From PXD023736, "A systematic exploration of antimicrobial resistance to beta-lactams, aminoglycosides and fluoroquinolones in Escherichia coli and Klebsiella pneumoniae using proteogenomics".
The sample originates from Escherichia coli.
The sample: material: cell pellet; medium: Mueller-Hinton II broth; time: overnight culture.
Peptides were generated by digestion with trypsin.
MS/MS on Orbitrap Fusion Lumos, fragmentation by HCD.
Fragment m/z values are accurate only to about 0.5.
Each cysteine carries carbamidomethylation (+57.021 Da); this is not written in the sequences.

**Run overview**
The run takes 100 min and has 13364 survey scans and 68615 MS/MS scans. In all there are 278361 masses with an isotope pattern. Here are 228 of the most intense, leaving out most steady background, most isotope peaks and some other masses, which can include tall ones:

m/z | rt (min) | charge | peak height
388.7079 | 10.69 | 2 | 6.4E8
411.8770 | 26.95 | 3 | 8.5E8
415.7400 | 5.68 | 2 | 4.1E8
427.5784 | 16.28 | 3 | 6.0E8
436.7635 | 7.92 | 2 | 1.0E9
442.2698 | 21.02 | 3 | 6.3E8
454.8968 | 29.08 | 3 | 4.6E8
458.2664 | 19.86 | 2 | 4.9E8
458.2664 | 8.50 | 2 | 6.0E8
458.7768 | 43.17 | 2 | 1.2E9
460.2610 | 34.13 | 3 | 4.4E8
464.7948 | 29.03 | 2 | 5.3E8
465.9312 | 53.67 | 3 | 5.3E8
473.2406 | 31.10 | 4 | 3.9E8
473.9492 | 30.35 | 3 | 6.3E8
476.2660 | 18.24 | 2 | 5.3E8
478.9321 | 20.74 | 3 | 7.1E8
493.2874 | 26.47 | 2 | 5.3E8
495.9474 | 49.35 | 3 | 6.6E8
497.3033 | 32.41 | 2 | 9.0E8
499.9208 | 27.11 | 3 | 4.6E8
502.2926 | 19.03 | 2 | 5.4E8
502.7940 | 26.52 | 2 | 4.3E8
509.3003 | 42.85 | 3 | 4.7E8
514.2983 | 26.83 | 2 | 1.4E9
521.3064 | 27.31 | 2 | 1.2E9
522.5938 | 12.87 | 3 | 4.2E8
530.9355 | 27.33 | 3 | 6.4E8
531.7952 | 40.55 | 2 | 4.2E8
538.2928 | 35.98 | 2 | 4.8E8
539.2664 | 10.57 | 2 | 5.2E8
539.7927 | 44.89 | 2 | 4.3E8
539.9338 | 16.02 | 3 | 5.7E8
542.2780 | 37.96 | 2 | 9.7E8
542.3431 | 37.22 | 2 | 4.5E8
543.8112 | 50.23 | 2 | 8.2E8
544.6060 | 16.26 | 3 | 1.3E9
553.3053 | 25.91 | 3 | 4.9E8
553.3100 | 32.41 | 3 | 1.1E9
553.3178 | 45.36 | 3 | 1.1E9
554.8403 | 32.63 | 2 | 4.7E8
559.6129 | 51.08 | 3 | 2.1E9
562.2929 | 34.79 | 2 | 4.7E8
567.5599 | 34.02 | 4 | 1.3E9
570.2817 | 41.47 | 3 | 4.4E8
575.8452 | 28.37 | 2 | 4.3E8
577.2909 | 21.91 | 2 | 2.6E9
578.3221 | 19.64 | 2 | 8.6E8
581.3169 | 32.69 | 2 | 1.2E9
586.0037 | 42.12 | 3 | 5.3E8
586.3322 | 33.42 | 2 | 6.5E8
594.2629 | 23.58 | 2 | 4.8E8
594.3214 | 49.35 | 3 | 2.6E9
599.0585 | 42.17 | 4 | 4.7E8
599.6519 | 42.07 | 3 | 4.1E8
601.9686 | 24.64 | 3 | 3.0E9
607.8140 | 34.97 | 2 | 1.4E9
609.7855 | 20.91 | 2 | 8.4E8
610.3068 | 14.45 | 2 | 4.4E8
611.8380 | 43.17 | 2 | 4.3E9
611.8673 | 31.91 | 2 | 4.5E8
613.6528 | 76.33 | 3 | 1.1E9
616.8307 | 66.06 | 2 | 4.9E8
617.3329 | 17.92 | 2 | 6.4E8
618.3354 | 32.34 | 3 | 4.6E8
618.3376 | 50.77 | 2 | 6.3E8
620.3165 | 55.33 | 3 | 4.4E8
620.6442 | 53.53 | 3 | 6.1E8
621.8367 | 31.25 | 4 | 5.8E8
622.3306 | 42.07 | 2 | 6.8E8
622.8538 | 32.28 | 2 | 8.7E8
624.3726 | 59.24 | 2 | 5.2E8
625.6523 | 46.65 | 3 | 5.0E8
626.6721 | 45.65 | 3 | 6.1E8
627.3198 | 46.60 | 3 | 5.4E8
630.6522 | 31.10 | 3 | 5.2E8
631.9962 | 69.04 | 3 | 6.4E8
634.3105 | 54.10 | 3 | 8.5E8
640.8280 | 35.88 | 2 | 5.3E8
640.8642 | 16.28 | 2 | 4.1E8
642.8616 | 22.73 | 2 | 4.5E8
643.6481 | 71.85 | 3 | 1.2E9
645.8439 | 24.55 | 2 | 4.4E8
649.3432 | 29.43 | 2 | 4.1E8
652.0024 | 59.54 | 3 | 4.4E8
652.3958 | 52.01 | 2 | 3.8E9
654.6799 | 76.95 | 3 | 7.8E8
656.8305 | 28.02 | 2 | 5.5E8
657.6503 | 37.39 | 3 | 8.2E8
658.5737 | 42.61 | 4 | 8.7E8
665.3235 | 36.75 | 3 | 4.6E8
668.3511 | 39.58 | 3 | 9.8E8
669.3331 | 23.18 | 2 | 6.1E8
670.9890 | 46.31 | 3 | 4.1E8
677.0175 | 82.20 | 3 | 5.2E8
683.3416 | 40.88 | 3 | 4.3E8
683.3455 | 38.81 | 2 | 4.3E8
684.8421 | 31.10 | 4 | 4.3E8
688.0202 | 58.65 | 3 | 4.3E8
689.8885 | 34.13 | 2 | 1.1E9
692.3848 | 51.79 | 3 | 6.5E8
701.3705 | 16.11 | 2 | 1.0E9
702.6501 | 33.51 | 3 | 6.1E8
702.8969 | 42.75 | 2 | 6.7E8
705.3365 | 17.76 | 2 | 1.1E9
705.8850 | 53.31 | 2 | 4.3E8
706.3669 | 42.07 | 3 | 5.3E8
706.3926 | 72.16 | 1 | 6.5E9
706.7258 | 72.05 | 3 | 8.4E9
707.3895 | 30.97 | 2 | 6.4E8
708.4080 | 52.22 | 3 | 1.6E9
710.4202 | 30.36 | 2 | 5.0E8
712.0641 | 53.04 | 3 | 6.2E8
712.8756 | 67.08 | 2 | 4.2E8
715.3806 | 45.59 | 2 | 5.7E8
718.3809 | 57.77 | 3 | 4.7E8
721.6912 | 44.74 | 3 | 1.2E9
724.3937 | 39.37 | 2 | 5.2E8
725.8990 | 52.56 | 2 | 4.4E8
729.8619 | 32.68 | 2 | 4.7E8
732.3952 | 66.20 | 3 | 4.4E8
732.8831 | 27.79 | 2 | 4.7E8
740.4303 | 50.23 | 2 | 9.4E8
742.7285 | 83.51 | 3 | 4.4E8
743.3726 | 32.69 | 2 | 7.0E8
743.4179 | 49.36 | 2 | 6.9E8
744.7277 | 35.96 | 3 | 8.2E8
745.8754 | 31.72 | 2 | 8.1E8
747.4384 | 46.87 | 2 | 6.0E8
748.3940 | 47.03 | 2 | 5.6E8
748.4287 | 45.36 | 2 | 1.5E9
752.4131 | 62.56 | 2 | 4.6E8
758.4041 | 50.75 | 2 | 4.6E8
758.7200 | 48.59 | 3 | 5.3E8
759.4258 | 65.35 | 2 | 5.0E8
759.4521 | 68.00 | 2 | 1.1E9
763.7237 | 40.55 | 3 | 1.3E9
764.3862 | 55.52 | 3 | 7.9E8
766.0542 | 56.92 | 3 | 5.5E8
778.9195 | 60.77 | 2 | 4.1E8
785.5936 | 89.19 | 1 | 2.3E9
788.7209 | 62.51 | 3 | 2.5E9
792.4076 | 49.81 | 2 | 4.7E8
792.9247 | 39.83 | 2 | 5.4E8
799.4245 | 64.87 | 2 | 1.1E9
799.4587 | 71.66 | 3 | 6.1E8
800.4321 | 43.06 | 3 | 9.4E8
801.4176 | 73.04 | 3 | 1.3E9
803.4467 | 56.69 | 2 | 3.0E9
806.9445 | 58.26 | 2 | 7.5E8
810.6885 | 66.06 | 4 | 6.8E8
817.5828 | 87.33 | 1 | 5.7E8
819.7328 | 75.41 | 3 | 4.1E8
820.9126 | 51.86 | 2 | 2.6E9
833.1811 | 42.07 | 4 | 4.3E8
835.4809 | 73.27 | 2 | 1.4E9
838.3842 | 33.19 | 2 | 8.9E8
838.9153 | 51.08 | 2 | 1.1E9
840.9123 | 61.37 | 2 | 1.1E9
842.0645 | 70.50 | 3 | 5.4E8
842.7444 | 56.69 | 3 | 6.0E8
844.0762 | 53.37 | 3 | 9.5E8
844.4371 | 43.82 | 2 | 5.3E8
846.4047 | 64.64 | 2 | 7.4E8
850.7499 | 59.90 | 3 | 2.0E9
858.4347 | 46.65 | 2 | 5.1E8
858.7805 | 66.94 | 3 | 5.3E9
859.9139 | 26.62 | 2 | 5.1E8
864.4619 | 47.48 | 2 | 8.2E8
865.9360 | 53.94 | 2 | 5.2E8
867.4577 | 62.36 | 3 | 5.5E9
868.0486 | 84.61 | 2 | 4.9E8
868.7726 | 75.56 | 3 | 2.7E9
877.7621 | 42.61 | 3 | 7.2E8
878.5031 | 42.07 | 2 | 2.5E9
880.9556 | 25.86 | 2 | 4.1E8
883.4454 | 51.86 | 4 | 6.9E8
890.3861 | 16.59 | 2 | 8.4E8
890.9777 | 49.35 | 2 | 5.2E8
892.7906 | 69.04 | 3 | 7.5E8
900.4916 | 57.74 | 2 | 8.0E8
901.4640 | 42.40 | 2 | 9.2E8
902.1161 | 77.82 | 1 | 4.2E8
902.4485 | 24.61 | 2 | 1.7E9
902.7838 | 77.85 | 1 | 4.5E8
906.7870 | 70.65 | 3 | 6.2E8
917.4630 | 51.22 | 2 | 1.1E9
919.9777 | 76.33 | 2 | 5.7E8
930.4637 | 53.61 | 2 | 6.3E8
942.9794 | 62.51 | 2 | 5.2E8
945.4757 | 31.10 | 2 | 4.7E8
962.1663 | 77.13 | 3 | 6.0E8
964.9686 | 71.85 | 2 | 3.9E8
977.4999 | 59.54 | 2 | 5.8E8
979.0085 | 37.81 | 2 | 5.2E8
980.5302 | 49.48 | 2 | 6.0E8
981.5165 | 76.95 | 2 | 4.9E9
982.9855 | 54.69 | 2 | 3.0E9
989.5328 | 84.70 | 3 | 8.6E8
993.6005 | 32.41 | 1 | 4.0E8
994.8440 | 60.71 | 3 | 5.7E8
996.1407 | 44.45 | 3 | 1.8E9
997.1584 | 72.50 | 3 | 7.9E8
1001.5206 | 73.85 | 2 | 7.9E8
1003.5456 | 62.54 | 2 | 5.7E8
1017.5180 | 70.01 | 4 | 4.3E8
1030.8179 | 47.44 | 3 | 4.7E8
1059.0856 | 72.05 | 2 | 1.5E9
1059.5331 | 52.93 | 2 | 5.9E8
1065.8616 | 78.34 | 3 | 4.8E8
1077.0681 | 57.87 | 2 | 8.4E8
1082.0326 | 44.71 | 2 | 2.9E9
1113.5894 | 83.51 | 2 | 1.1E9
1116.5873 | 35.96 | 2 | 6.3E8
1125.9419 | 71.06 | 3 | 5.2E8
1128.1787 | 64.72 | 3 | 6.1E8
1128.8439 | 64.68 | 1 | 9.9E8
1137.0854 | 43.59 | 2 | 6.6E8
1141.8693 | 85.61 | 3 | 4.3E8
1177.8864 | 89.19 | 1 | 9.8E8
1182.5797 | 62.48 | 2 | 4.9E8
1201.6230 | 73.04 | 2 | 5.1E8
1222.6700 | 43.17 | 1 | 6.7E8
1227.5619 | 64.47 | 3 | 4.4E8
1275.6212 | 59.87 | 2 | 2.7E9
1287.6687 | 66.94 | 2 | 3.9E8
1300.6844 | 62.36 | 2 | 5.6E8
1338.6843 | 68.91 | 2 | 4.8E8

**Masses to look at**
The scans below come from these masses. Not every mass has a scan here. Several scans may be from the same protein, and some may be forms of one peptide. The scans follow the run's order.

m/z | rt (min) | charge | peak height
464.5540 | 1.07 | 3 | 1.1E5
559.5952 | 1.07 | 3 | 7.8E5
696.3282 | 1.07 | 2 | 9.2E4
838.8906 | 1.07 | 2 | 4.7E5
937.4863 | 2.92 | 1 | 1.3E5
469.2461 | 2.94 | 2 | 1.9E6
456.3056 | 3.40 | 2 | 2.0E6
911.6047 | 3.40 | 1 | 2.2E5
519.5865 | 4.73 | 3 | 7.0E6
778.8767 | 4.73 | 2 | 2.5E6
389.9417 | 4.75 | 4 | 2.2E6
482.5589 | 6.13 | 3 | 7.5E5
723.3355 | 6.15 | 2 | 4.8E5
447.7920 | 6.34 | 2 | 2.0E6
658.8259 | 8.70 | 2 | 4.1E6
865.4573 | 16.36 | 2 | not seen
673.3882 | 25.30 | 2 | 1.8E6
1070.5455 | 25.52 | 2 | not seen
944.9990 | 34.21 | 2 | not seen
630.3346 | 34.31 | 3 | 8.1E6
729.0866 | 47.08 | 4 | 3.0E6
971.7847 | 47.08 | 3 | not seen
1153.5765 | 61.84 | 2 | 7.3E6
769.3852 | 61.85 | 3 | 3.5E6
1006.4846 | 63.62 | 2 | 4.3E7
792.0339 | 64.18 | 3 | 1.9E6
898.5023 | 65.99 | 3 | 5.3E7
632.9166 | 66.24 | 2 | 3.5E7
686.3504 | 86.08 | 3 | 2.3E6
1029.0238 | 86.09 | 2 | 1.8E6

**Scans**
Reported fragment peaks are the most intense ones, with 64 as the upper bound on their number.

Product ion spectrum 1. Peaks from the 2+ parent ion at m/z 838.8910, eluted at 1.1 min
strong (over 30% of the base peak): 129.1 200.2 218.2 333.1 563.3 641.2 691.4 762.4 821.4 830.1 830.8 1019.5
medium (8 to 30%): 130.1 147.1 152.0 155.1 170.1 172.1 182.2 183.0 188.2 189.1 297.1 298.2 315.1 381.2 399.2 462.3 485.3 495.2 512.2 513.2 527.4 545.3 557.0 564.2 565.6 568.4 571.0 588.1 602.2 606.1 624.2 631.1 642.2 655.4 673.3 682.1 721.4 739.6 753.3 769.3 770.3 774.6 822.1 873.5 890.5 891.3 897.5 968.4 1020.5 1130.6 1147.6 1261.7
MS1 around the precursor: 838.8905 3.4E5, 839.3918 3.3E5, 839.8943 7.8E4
Candidate sequences:
- QADTNQEQAKTEDAK - 99%
Ion assignments:
y2 218.2
y5 563.3
p-H2O++ 830.1
y7 762.4
p-NH3++ 830.8
y1-H2O 129.1
y6 691.4
y9 1019.5
b2 or y2-H2O 200.2
y3 333.1
y1 147.1
a2 172.1
y8 890.5
y8-NH3 873.5
y11 1261.7
y12++ 682.1
b3-NH3 298.2
y4 462.3
b3 315.1
b7-NH3 770.3
b4-NH3 399.2
b3-H2O 297.1
b5-NH3 513.2
b7-H2O 769.3
y5 isotope 564.2
b8-H2O 897.5
y13++ 739.6
b5-H2O 512.2
b9-H2O 968.4
y8 isotope 891.3
y10 1147.6
y9 isotope 1020.5
b2-H2O 182.2

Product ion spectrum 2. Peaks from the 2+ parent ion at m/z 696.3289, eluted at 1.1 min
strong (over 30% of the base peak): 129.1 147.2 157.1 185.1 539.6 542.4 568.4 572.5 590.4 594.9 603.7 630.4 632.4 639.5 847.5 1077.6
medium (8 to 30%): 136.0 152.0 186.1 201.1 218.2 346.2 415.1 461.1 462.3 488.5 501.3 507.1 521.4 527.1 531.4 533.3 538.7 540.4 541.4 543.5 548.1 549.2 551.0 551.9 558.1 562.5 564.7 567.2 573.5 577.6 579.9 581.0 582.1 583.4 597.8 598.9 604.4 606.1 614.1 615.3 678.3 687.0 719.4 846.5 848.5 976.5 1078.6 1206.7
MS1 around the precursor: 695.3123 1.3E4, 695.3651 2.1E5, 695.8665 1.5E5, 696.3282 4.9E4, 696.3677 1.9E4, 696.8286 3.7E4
Candidate sequences:
- KAMSDDEPKQDK - 90%
Ion assignments:
y11++ 632.4
y1-H2O 129.1
y1 147.2
y9++ 531.4
b5 533.3
y4-NH3 501.3

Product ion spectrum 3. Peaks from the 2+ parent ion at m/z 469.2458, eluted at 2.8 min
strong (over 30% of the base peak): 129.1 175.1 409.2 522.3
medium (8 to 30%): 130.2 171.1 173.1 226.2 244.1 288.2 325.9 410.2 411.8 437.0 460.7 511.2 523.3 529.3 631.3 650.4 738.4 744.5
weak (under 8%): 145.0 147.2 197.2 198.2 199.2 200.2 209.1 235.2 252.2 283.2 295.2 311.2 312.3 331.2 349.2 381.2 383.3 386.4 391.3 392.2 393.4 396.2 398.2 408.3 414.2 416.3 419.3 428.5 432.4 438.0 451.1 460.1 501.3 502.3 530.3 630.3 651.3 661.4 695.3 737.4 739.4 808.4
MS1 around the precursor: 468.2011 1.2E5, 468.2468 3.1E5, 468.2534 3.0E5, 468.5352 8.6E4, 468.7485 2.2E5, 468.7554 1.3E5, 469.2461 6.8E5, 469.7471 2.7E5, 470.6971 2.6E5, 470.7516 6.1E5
Candidate sequences:
- DGDKLPHR - 99%
Ion assignments:
y3 409.2
y1 175.1
y4 522.3
y3 isotope 410.2
y7++ 411.8
b5 529.3
y5 650.4
y5++ 325.9
b5-H2O 511.2
b2 173.1
y4 isotope 523.3
b3 288.2
y3-NH3 392.2
y2 312.3
y2-NH3 295.2
b4-H2O 398.2
b4 416.3
y3-H2O 391.3
y5 isotope 651.3
a2 145.0
b5 isotope 530.3

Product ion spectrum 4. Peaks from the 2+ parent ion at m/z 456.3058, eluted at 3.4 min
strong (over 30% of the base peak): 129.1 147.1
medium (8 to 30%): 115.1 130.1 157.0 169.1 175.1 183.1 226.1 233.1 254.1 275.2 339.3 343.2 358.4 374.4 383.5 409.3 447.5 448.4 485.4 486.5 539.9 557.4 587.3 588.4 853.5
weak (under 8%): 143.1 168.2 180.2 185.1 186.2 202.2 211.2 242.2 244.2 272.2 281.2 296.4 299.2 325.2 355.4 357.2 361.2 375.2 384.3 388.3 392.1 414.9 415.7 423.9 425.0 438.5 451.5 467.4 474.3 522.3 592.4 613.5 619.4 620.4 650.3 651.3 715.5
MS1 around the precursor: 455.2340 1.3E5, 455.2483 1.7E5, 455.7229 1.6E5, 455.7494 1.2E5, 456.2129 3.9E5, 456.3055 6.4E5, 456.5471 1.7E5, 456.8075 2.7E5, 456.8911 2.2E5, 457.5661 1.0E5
Candidate sequences:
- QGIKPLKK - 99%
Ion assignments:
y1-H2O 129.1
y1 147.1
p-H2O++ 447.5
y4 485.4
b2-NH3 169.1
y2 275.2
b4-H2O 409.3
b3-H2O 281.2
b6-NH3 620.4
b6-H2O 619.4
b2-H2O 168.2
y5 613.5
b3 299.2
y3 388.3

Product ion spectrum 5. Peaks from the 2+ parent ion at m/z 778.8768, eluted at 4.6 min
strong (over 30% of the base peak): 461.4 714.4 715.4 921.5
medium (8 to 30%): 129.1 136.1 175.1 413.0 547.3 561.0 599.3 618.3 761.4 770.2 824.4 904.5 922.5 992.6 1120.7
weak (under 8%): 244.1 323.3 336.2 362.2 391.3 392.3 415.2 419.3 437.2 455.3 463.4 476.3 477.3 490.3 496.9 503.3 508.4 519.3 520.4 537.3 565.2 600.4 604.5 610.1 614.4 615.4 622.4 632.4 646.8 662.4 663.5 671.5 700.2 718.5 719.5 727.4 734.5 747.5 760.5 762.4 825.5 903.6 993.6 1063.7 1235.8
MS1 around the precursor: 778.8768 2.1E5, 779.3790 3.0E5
Candidate sequences:
- TGYDGAAPPKGETHR - 99%
Ion assignments:
y8 921.5
b8-H2O 715.4
y8++ 461.4
y8 isotope 922.5
y7 824.4
immonium Y 136.1
y9 992.6
y1 175.1
y7++ 413.0
y11++ 561.0
y11 1120.7
b6-H2O 547.3
b7-H2O 618.3
y8-NH3 904.5
y5 599.3
p-H2O++ 770.2
b4 437.2
y9 isotope 993.6
y12 1235.8
y9++ 496.9
b5-H2O 476.3
a6 537.3
y10 1063.7
y7 isotope 825.5
y6 727.4
b4-H2O 419.3
b6 565.2
y8-H2O 903.6
y5 isotope 600.4

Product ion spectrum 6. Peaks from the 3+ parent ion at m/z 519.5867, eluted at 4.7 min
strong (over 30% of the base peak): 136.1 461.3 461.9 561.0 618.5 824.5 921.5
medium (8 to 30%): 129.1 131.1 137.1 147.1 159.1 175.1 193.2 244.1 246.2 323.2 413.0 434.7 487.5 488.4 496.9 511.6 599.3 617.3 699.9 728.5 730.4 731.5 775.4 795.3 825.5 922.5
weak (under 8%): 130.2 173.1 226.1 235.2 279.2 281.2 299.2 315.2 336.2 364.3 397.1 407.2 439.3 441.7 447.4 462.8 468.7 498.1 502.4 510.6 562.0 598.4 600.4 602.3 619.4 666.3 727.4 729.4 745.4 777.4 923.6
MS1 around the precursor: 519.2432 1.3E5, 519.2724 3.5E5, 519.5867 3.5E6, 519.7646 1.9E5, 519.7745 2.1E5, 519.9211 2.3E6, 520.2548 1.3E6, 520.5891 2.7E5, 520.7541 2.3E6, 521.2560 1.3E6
Same neutral mass as scan 5, at another charge and at about the same time. Shared peaks include scan 5's y5, y6, y7, y7++, y8, y8++, y9++ and y11++.
Candidate sequences:
- TGYDGAAPPKGETHR - 99%
Ion assignments:
y8++ 461.3
immonium Y 136.1
y8 921.5
y12++ 618.5
y11++ 561.0
y7 824.5
y7++ 413.0
y8 isotope 922.5
y9++ 496.9
b2 159.1
a2 131.1
y1 175.1
y14++ 728.5
y5 599.3
y7 isotope 825.5
y13++ 699.9
y6++ 364.3
y6 727.4
y5 isotope 600.4

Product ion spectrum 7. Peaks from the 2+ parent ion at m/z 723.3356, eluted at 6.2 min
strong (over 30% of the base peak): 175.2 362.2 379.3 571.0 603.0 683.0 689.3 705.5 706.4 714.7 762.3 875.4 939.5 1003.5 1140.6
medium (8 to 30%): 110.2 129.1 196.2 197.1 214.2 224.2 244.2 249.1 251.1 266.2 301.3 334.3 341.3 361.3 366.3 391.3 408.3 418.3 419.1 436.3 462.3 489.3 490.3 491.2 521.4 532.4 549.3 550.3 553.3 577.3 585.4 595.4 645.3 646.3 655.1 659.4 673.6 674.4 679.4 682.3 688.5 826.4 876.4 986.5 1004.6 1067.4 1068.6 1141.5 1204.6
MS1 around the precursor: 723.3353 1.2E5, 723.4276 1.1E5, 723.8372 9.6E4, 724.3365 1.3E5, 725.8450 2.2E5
Candidate sequences:
- QIHQLM[+15.9949]ENCTR - 99%
Ion assignments:
y9++ 603.0
y1 175.2
b3 379.3
p-H2O++ 714.7
b3-NH3 362.2
y7 939.5
y10++ 659.4
b4-NH3 490.3
a2 214.2
y3-NH3 419.1
b3-H2O 361.3
y3 436.3
y8 1067.4
y5 679.4
immonium H 110.2
b2-H2O 224.2
b4-NH3 isotope 491.2
y8 isotope 1068.6
y3-H2O 418.3
b4-H2O 489.3
y6 826.4
y9 1204.6

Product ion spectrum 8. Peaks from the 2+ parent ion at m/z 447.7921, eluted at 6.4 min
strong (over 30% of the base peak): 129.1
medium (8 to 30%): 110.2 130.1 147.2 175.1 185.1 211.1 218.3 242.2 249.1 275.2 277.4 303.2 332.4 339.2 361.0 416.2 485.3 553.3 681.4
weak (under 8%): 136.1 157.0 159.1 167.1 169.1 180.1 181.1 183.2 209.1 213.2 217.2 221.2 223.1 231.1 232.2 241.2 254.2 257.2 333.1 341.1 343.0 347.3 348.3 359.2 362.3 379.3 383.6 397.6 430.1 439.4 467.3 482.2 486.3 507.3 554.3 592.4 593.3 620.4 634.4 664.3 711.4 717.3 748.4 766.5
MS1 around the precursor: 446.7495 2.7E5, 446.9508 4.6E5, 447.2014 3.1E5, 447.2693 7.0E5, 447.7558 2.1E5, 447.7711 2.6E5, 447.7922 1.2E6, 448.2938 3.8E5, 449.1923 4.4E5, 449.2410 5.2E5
Compared with scan 4, the neutral mass is about 17.03 Da lighter. Recurring here: that scan's y1, y2 and y4.
Candidate sequences:
- [-17.0265]-QGIKPLKK - 99%
Ion assignments:
y1-H2O 129.1
y1 147.2
y4 485.3
y2 275.2
b6 620.4
b2 169.1
b7 748.4
b5 507.3
y7-NH3 766.5
y2-H2O 257.2
y4 isotope 486.3

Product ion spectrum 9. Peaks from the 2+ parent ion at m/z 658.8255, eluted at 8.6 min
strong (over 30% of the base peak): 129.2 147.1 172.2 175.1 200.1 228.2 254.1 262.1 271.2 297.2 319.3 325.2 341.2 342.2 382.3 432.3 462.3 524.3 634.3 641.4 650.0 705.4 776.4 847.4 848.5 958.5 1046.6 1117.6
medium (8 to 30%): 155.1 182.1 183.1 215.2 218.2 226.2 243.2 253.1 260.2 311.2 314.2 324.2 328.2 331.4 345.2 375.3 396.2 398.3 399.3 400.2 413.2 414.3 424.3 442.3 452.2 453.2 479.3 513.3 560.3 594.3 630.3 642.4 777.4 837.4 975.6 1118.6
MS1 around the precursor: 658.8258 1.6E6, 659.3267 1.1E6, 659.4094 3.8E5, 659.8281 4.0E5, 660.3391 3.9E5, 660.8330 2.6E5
Candidate sequences:
- QAAAQAAAGDSLDK - 99%
Ion assignments:
y9 847.4
b2 200.1
y8 776.4
p-H2O++ 650.0
b3 271.2
y7 705.4
b4-NH3 325.2
b3-NH3 254.1
a2 172.2
y6 634.3
y4 462.3
y1-H2O 129.2
y2 262.1
y12 1117.6
y1 147.1
b4 342.2
y11 1046.6
y9 isotope 848.5
b3-H2O 253.1
y8 isotope 777.4
b2-H2O 182.1
a5 442.3
b4-H2O 324.2
a4 314.2
b5-H2O 452.2
a6 513.3
y9++ 424.3
y10 975.6
y12 isotope 1118.6
b7-H2O 594.3
y5-NH3 560.3
b10-H2O 837.4
y3 375.3
a3 243.2

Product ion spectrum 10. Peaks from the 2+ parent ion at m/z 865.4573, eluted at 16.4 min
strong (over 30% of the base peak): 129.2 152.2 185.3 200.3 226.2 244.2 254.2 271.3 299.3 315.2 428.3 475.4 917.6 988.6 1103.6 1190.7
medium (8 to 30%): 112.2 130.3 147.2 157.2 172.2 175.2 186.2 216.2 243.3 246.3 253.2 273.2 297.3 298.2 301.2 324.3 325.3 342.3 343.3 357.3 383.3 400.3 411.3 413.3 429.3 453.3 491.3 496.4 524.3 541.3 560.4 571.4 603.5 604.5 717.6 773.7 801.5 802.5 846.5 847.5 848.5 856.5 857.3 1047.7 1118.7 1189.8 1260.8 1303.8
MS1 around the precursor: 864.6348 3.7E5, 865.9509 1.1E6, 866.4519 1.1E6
Relative to scan 9, the neutral mass is about 413.26 Da heavier. Recurring here: that scan's b2, b3, b4 and y1. Shifted by that mass: that scan's y6 to 1047.7 (y10 here), y7 to 1118.7 (y11 here), y8 to 1189.8 (y12 here), y9 to 1260.8 (y13 here).
Candidate sequences:
- QAAAQAAAGDSLDKATLK - 99%
Ion assignments:
b3 271.3
b2 200.3
y1-H2O 129.2
b3-NH3 254.2
b4-NH3 325.3
b6-NH3 524.3
y17++ 801.5
y12 1189.8
y1 147.2
b4 342.3
b5-NH3 453.3
y11 1118.7
y5 560.4
y10 1047.7
y13 1260.8
a3 or y2-NH3 243.3
p-H2O++ 856.5
b4-H2O 324.3
b6 541.3
b3-H2O 253.2
a2 172.2

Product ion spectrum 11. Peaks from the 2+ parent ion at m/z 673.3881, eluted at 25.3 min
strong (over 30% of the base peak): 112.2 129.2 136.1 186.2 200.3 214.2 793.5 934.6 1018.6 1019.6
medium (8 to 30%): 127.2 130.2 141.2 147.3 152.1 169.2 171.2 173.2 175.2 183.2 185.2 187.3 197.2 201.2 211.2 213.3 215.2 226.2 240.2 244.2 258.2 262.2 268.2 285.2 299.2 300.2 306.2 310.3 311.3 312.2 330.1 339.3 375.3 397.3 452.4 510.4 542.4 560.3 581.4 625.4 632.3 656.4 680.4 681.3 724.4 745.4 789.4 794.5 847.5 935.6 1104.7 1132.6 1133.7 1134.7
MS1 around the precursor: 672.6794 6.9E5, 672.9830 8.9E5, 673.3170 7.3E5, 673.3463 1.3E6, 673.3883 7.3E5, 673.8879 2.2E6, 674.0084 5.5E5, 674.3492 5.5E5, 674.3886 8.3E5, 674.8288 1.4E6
Candidate sequences:
- KLGSIGSDLGASIK - 90%
Ion assignments:
y1-H2O 129.2
a2 214.2
y1 147.3
b7-H2O 625.4
y3-NH3 330.1
b3 299.2
y9 847.5
y12 1104.7

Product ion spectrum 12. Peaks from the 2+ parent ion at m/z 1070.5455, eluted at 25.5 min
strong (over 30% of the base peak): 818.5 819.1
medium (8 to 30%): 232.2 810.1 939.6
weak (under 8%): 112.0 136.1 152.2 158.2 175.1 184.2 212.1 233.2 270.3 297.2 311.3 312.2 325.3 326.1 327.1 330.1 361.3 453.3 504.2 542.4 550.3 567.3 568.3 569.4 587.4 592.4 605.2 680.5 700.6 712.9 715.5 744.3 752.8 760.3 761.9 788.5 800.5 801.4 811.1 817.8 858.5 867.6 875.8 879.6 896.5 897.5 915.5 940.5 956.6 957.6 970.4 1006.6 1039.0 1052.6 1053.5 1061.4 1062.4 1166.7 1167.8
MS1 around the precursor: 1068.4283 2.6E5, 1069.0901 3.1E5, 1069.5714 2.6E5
Candidate sequences:
- LSSTDPNLQNIPVRNEEGR selected as M+1 - 99%
Ion assignments:
y14++ 818.5
y8-NH3 or b9-NH3 939.6
y2 232.2
y1 175.1
a8 800.5
y10++ 592.4
b3-H2O 270.3
b7 715.5

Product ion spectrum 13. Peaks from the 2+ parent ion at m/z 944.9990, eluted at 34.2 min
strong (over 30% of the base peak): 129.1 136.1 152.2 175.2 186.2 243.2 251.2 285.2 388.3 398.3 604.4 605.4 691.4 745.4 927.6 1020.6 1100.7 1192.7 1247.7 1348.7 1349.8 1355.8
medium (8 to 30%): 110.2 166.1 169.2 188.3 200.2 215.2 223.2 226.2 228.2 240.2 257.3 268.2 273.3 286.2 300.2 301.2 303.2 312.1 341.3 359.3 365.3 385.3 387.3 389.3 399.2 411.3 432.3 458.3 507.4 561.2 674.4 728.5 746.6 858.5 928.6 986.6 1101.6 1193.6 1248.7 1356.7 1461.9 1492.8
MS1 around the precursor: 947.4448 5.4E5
Candidate sequences:
- GKNQLTFNQIALEEAGR - 99%
Ion assignments:
y3-H2O 285.2
y12 1348.7
y12 isotope 1349.8
y1 175.2
y7 745.4
y11 1247.7
b2 186.2
y10 1100.7
y8 858.5
y7 isotope 746.6
y3 303.2
y11 isotope 1248.7
y4 432.3
y13 1461.9
y10 isotope 1101.6
b3 300.2
y9 986.6
y6 674.4
b4-NH3 411.3
y5 561.2
y7-NH3 728.5
b2-NH3 169.2
y2-NH3 215.2

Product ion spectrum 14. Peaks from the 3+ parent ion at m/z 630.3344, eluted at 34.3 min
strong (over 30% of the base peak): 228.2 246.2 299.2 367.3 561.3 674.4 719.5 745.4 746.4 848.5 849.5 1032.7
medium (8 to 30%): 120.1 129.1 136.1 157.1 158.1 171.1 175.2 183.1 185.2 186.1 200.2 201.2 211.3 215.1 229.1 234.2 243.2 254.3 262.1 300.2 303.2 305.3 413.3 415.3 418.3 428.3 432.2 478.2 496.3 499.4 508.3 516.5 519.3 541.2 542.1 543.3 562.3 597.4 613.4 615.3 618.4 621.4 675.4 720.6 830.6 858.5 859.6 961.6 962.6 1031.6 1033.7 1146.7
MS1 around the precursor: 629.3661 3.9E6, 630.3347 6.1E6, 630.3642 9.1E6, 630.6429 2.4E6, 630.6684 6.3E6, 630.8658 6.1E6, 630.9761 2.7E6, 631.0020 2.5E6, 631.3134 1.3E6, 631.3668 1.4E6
The same neutral mass as scan 13, in a different charge state and at about the same time. The peaks in common include scan 13's b2, y1, y3, y4, y5, y6 and y7.
Candidate sequences:
- GKNQLTFNQIALEEAGR - 99%
Ion assignments:
y7 745.4
y6 674.4
y7 isotope 746.4
y5 561.3
y4 432.2
b2 186.1
y1 175.2
y6 isotope 675.4
immonium F 120.1
y3 303.2
a2 or y1-NH3 158.1
y1-H2O 157.1
b4 428.3
b5 541.2
y5 isotope 562.3
b9++ 516.5
y4-NH3 415.3
b9 1031.6

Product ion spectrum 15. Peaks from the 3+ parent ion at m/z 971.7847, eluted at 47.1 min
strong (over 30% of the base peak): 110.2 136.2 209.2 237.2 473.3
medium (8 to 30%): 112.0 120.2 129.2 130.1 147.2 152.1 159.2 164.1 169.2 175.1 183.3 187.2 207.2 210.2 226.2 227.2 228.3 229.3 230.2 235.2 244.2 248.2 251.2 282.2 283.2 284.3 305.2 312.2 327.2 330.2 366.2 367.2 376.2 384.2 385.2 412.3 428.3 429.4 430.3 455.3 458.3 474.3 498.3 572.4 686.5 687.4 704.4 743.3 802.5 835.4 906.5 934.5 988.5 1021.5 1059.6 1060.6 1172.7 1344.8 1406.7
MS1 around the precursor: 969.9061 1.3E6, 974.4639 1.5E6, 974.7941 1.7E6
Candidate sequences:
- HVFNGMGYDGDNISPHLAWDDVPAGTK - 99%
Ion assignments:
y5 473.3
a2 209.2
b2 237.2
immonium Y 136.2
immonium H 110.2
y1-H2O 129.2
b3-H2O 366.2
y5 isotope 474.3
y3 305.2
y6 572.4
y1 147.2
y10 1059.6
y5-H2O 455.3
b3 384.2
y7 687.4
y11 1172.7
b6 686.5
b9 1021.5
y9 988.5
y8 802.5
y4 376.2
y2-H2O 230.2
y2 248.2
b8 906.5
immonium F 120.2
y10 isotope 1060.6
b7 743.3
immonium W 159.2
b4 498.3
y13 1406.7

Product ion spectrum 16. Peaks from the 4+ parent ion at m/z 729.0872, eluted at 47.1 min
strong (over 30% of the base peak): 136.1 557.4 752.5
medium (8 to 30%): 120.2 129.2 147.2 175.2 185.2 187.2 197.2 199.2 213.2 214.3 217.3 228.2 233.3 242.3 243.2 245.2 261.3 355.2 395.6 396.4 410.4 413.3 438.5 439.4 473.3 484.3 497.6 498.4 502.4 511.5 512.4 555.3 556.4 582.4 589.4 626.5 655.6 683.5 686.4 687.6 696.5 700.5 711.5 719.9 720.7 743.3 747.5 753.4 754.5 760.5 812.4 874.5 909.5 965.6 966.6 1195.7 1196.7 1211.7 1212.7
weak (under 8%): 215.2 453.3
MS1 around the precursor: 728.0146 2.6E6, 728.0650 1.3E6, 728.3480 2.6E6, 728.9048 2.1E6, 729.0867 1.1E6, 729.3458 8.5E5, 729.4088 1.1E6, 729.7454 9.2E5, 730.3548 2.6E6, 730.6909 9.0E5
The same neutral mass as scan 15, at another charge and at about the same time. Recurring here: scan 15's b4, b6, y1, y5 and y7.
Candidate sequences:
- HVFNGMGYDGDNISPHLAWDDVPAGTK - 90%
Ion assignments:
immonium Y 136.1
immonium F 120.2
y1-H2O 129.2
y7 687.6
b5 555.3
y12++ 655.6
y5 473.3
b4 498.4
b6 686.4
y14++ 747.5
y1 147.2
b9++ 511.5
b5 isotope 556.4

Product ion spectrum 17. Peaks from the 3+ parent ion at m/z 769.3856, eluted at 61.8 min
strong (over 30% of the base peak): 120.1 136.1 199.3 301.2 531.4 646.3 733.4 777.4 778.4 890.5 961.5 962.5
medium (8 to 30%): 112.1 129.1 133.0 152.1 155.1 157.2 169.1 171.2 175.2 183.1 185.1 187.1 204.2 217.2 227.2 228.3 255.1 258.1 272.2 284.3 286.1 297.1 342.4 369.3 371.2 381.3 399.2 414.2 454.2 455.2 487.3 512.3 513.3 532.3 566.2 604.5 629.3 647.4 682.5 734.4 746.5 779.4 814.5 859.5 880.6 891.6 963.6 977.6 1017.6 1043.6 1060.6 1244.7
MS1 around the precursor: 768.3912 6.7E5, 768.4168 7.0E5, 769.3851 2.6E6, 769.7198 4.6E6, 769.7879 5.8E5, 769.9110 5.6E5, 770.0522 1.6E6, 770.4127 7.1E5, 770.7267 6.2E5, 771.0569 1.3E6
Candidate sequences:
- IIGIDLGTTNSCVAIMDGTTPR selected as M+1 - 90%
Ion assignments:
y7 777.4
y5 531.4
y6 646.3
y9 961.5
y8 890.5
a2 199.3
y7 isotope 778.4
y9 isotope 962.5
b5 512.3
b2 227.2
y1 175.2
y2 272.2
y8 isotope 891.6
y5 isotope 532.3
b20++ 1017.6
y6 isotope 647.4
b3 284.3
y2-NH3 255.1
b7 682.5
y10 1060.6
y6-NH3 629.3
a4 369.3

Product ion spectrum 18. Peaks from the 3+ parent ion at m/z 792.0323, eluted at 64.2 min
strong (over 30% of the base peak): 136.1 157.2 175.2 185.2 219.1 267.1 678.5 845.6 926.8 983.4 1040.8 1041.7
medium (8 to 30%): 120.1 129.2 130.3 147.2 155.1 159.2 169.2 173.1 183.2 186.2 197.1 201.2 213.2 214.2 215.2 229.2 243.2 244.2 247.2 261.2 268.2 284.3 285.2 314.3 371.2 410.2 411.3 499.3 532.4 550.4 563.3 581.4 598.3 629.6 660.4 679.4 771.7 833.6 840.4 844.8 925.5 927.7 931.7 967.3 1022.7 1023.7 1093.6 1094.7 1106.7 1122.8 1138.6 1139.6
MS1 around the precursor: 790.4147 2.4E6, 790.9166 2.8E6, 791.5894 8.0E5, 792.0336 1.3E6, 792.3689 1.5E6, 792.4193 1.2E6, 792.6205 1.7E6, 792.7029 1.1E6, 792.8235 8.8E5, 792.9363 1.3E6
Candidate sequences:
- YMDLYFERYPGVLEYMER - 99%
Ion assignments:
immonium Y 136.1
y16++ 1040.8
y1-H2O 157.2
y14++ 926.8
y15++ 983.4
a2 267.1
y1 175.2
immonium F 120.1
b3 410.2
y9 1093.6
y4 598.3
y6 840.4
y9 isotope 1094.7
y12++ 771.7

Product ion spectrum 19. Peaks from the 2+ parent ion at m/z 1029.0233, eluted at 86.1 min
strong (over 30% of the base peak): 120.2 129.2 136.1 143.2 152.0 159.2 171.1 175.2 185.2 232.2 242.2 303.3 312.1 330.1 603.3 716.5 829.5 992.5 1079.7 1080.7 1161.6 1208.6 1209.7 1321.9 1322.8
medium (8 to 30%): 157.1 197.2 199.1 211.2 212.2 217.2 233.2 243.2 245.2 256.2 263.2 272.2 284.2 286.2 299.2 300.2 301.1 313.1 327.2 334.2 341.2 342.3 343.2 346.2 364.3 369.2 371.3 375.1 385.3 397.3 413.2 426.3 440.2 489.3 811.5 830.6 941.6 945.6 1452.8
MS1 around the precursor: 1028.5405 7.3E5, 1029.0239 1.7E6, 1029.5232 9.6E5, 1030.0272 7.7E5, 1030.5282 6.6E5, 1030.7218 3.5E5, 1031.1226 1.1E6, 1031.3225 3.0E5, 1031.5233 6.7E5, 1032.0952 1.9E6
Candidate sequences:
- GIAFDTMLESYILNSVAGR - 99%
Ion assignments:
y10 1079.7
y11 1208.6
b2 171.1
immonium Y 136.1
y7 716.5
y6 603.3
y12 1321.9
b3 242.2
immonium F 120.2
a2 143.2
y1 175.2
y11 isotope 1209.7
y8 829.5
y9 992.5
y3 303.3
y2 232.2
y12 isotope 1322.8
y10 isotope 1080.7
y1-H2O 157.1
y5 489.3
y13 1452.8
b4-H2O 371.3
y3-NH3 286.2
y8-H2O 811.5
y8 isotope 830.6
y4-NH3 385.3

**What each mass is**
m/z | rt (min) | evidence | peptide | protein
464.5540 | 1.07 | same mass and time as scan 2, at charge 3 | KAMSDDEPKQDK | tatA
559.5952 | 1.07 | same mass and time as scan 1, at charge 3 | QADTNQEQAKTEDAK | tatA
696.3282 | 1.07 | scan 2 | KAMSDDEPKQDK | tatA
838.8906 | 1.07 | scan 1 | QADTNQEQAKTEDAK | tatA
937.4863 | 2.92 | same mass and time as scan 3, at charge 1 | DGDKLPHR | ybhB
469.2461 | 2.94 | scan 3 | DGDKLPHR | ybhB
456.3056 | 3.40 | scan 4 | QGIKPLKK | polA
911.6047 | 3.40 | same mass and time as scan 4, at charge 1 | QGIKPLKK | polA
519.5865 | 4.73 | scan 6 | TGYDGAAPPKGETHR | ybhB
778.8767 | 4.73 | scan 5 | TGYDGAAPPKGETHR | ybhB
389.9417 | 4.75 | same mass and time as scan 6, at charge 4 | TGYDGAAPPKGETHR | ybhB
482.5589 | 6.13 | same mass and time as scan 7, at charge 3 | QIHQLM[+15.9949]ENCTR | polA
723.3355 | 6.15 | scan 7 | QIHQLM[+15.9949]ENCTR | polA
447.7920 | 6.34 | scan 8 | [-17.0265]-QGIKPLKK | polA
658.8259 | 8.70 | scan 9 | QAAAQAAAGDSLDK | lepB
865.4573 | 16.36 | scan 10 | QAAAQAAAGDSLDKATLK | lepB
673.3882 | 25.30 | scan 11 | KLGSIGSDLGASIK | tatA
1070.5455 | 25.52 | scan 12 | LSSTDPNLQNIPVRNEEGR selected as M+1 | polA
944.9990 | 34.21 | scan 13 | GKNQLTFNQIALEEAGR | polA
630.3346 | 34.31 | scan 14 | GKNQLTFNQIALEEAGR | polA
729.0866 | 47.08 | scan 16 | HVFNGMGYDGDNISPHLAWDDVPAGTK | ybhB
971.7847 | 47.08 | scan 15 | HVFNGMGYDGDNISPHLAWDDVPAGTK | ybhB
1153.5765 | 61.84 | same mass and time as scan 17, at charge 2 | IIGIDLGTTNSCVAIMDGTTPR selected as M+1 | dnaK
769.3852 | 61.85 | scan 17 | IIGIDLGTTNSCVAIMDGTTPR selected as M+1 | dnaK
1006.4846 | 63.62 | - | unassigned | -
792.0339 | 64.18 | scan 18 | YMDLYFERYPGVLEYMER | polA
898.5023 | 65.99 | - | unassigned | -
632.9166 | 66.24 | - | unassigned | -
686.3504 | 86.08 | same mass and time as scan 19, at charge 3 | GIAFDTMLESYILNSVAGR | polA
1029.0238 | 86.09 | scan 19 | GIAFDTMLESYILNSVAGR | polA

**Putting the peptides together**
- Scans 1, 2 and 11: 3 peptides of Sec-independent protein translocase protein TatA (tatA, P69430). These scans cover residues 24-37, 41-52 and 68-82 of its 89 residues.
- Scans 3, 5, 6, 15 and 16: 3 peptides of UPF0098 protein YbhB (ybhB, P12994). These scans cover residues 10-44 and 101-115 of its 158 residues.
- Scans 4, 7, 8, 12, 13, 14, 18 and 19: 6 peptides of DNA polymerase I (polA, P00582). These scans cover residues 437-455, 480-496, 594-601, 669-687, 787-804 and 899-909 of its 928 residues.
- Scans 9 and 10: 2 peptides of Signal peptidase I (lepB, P00803). These scans cover residues 35-52 of its 324 residues.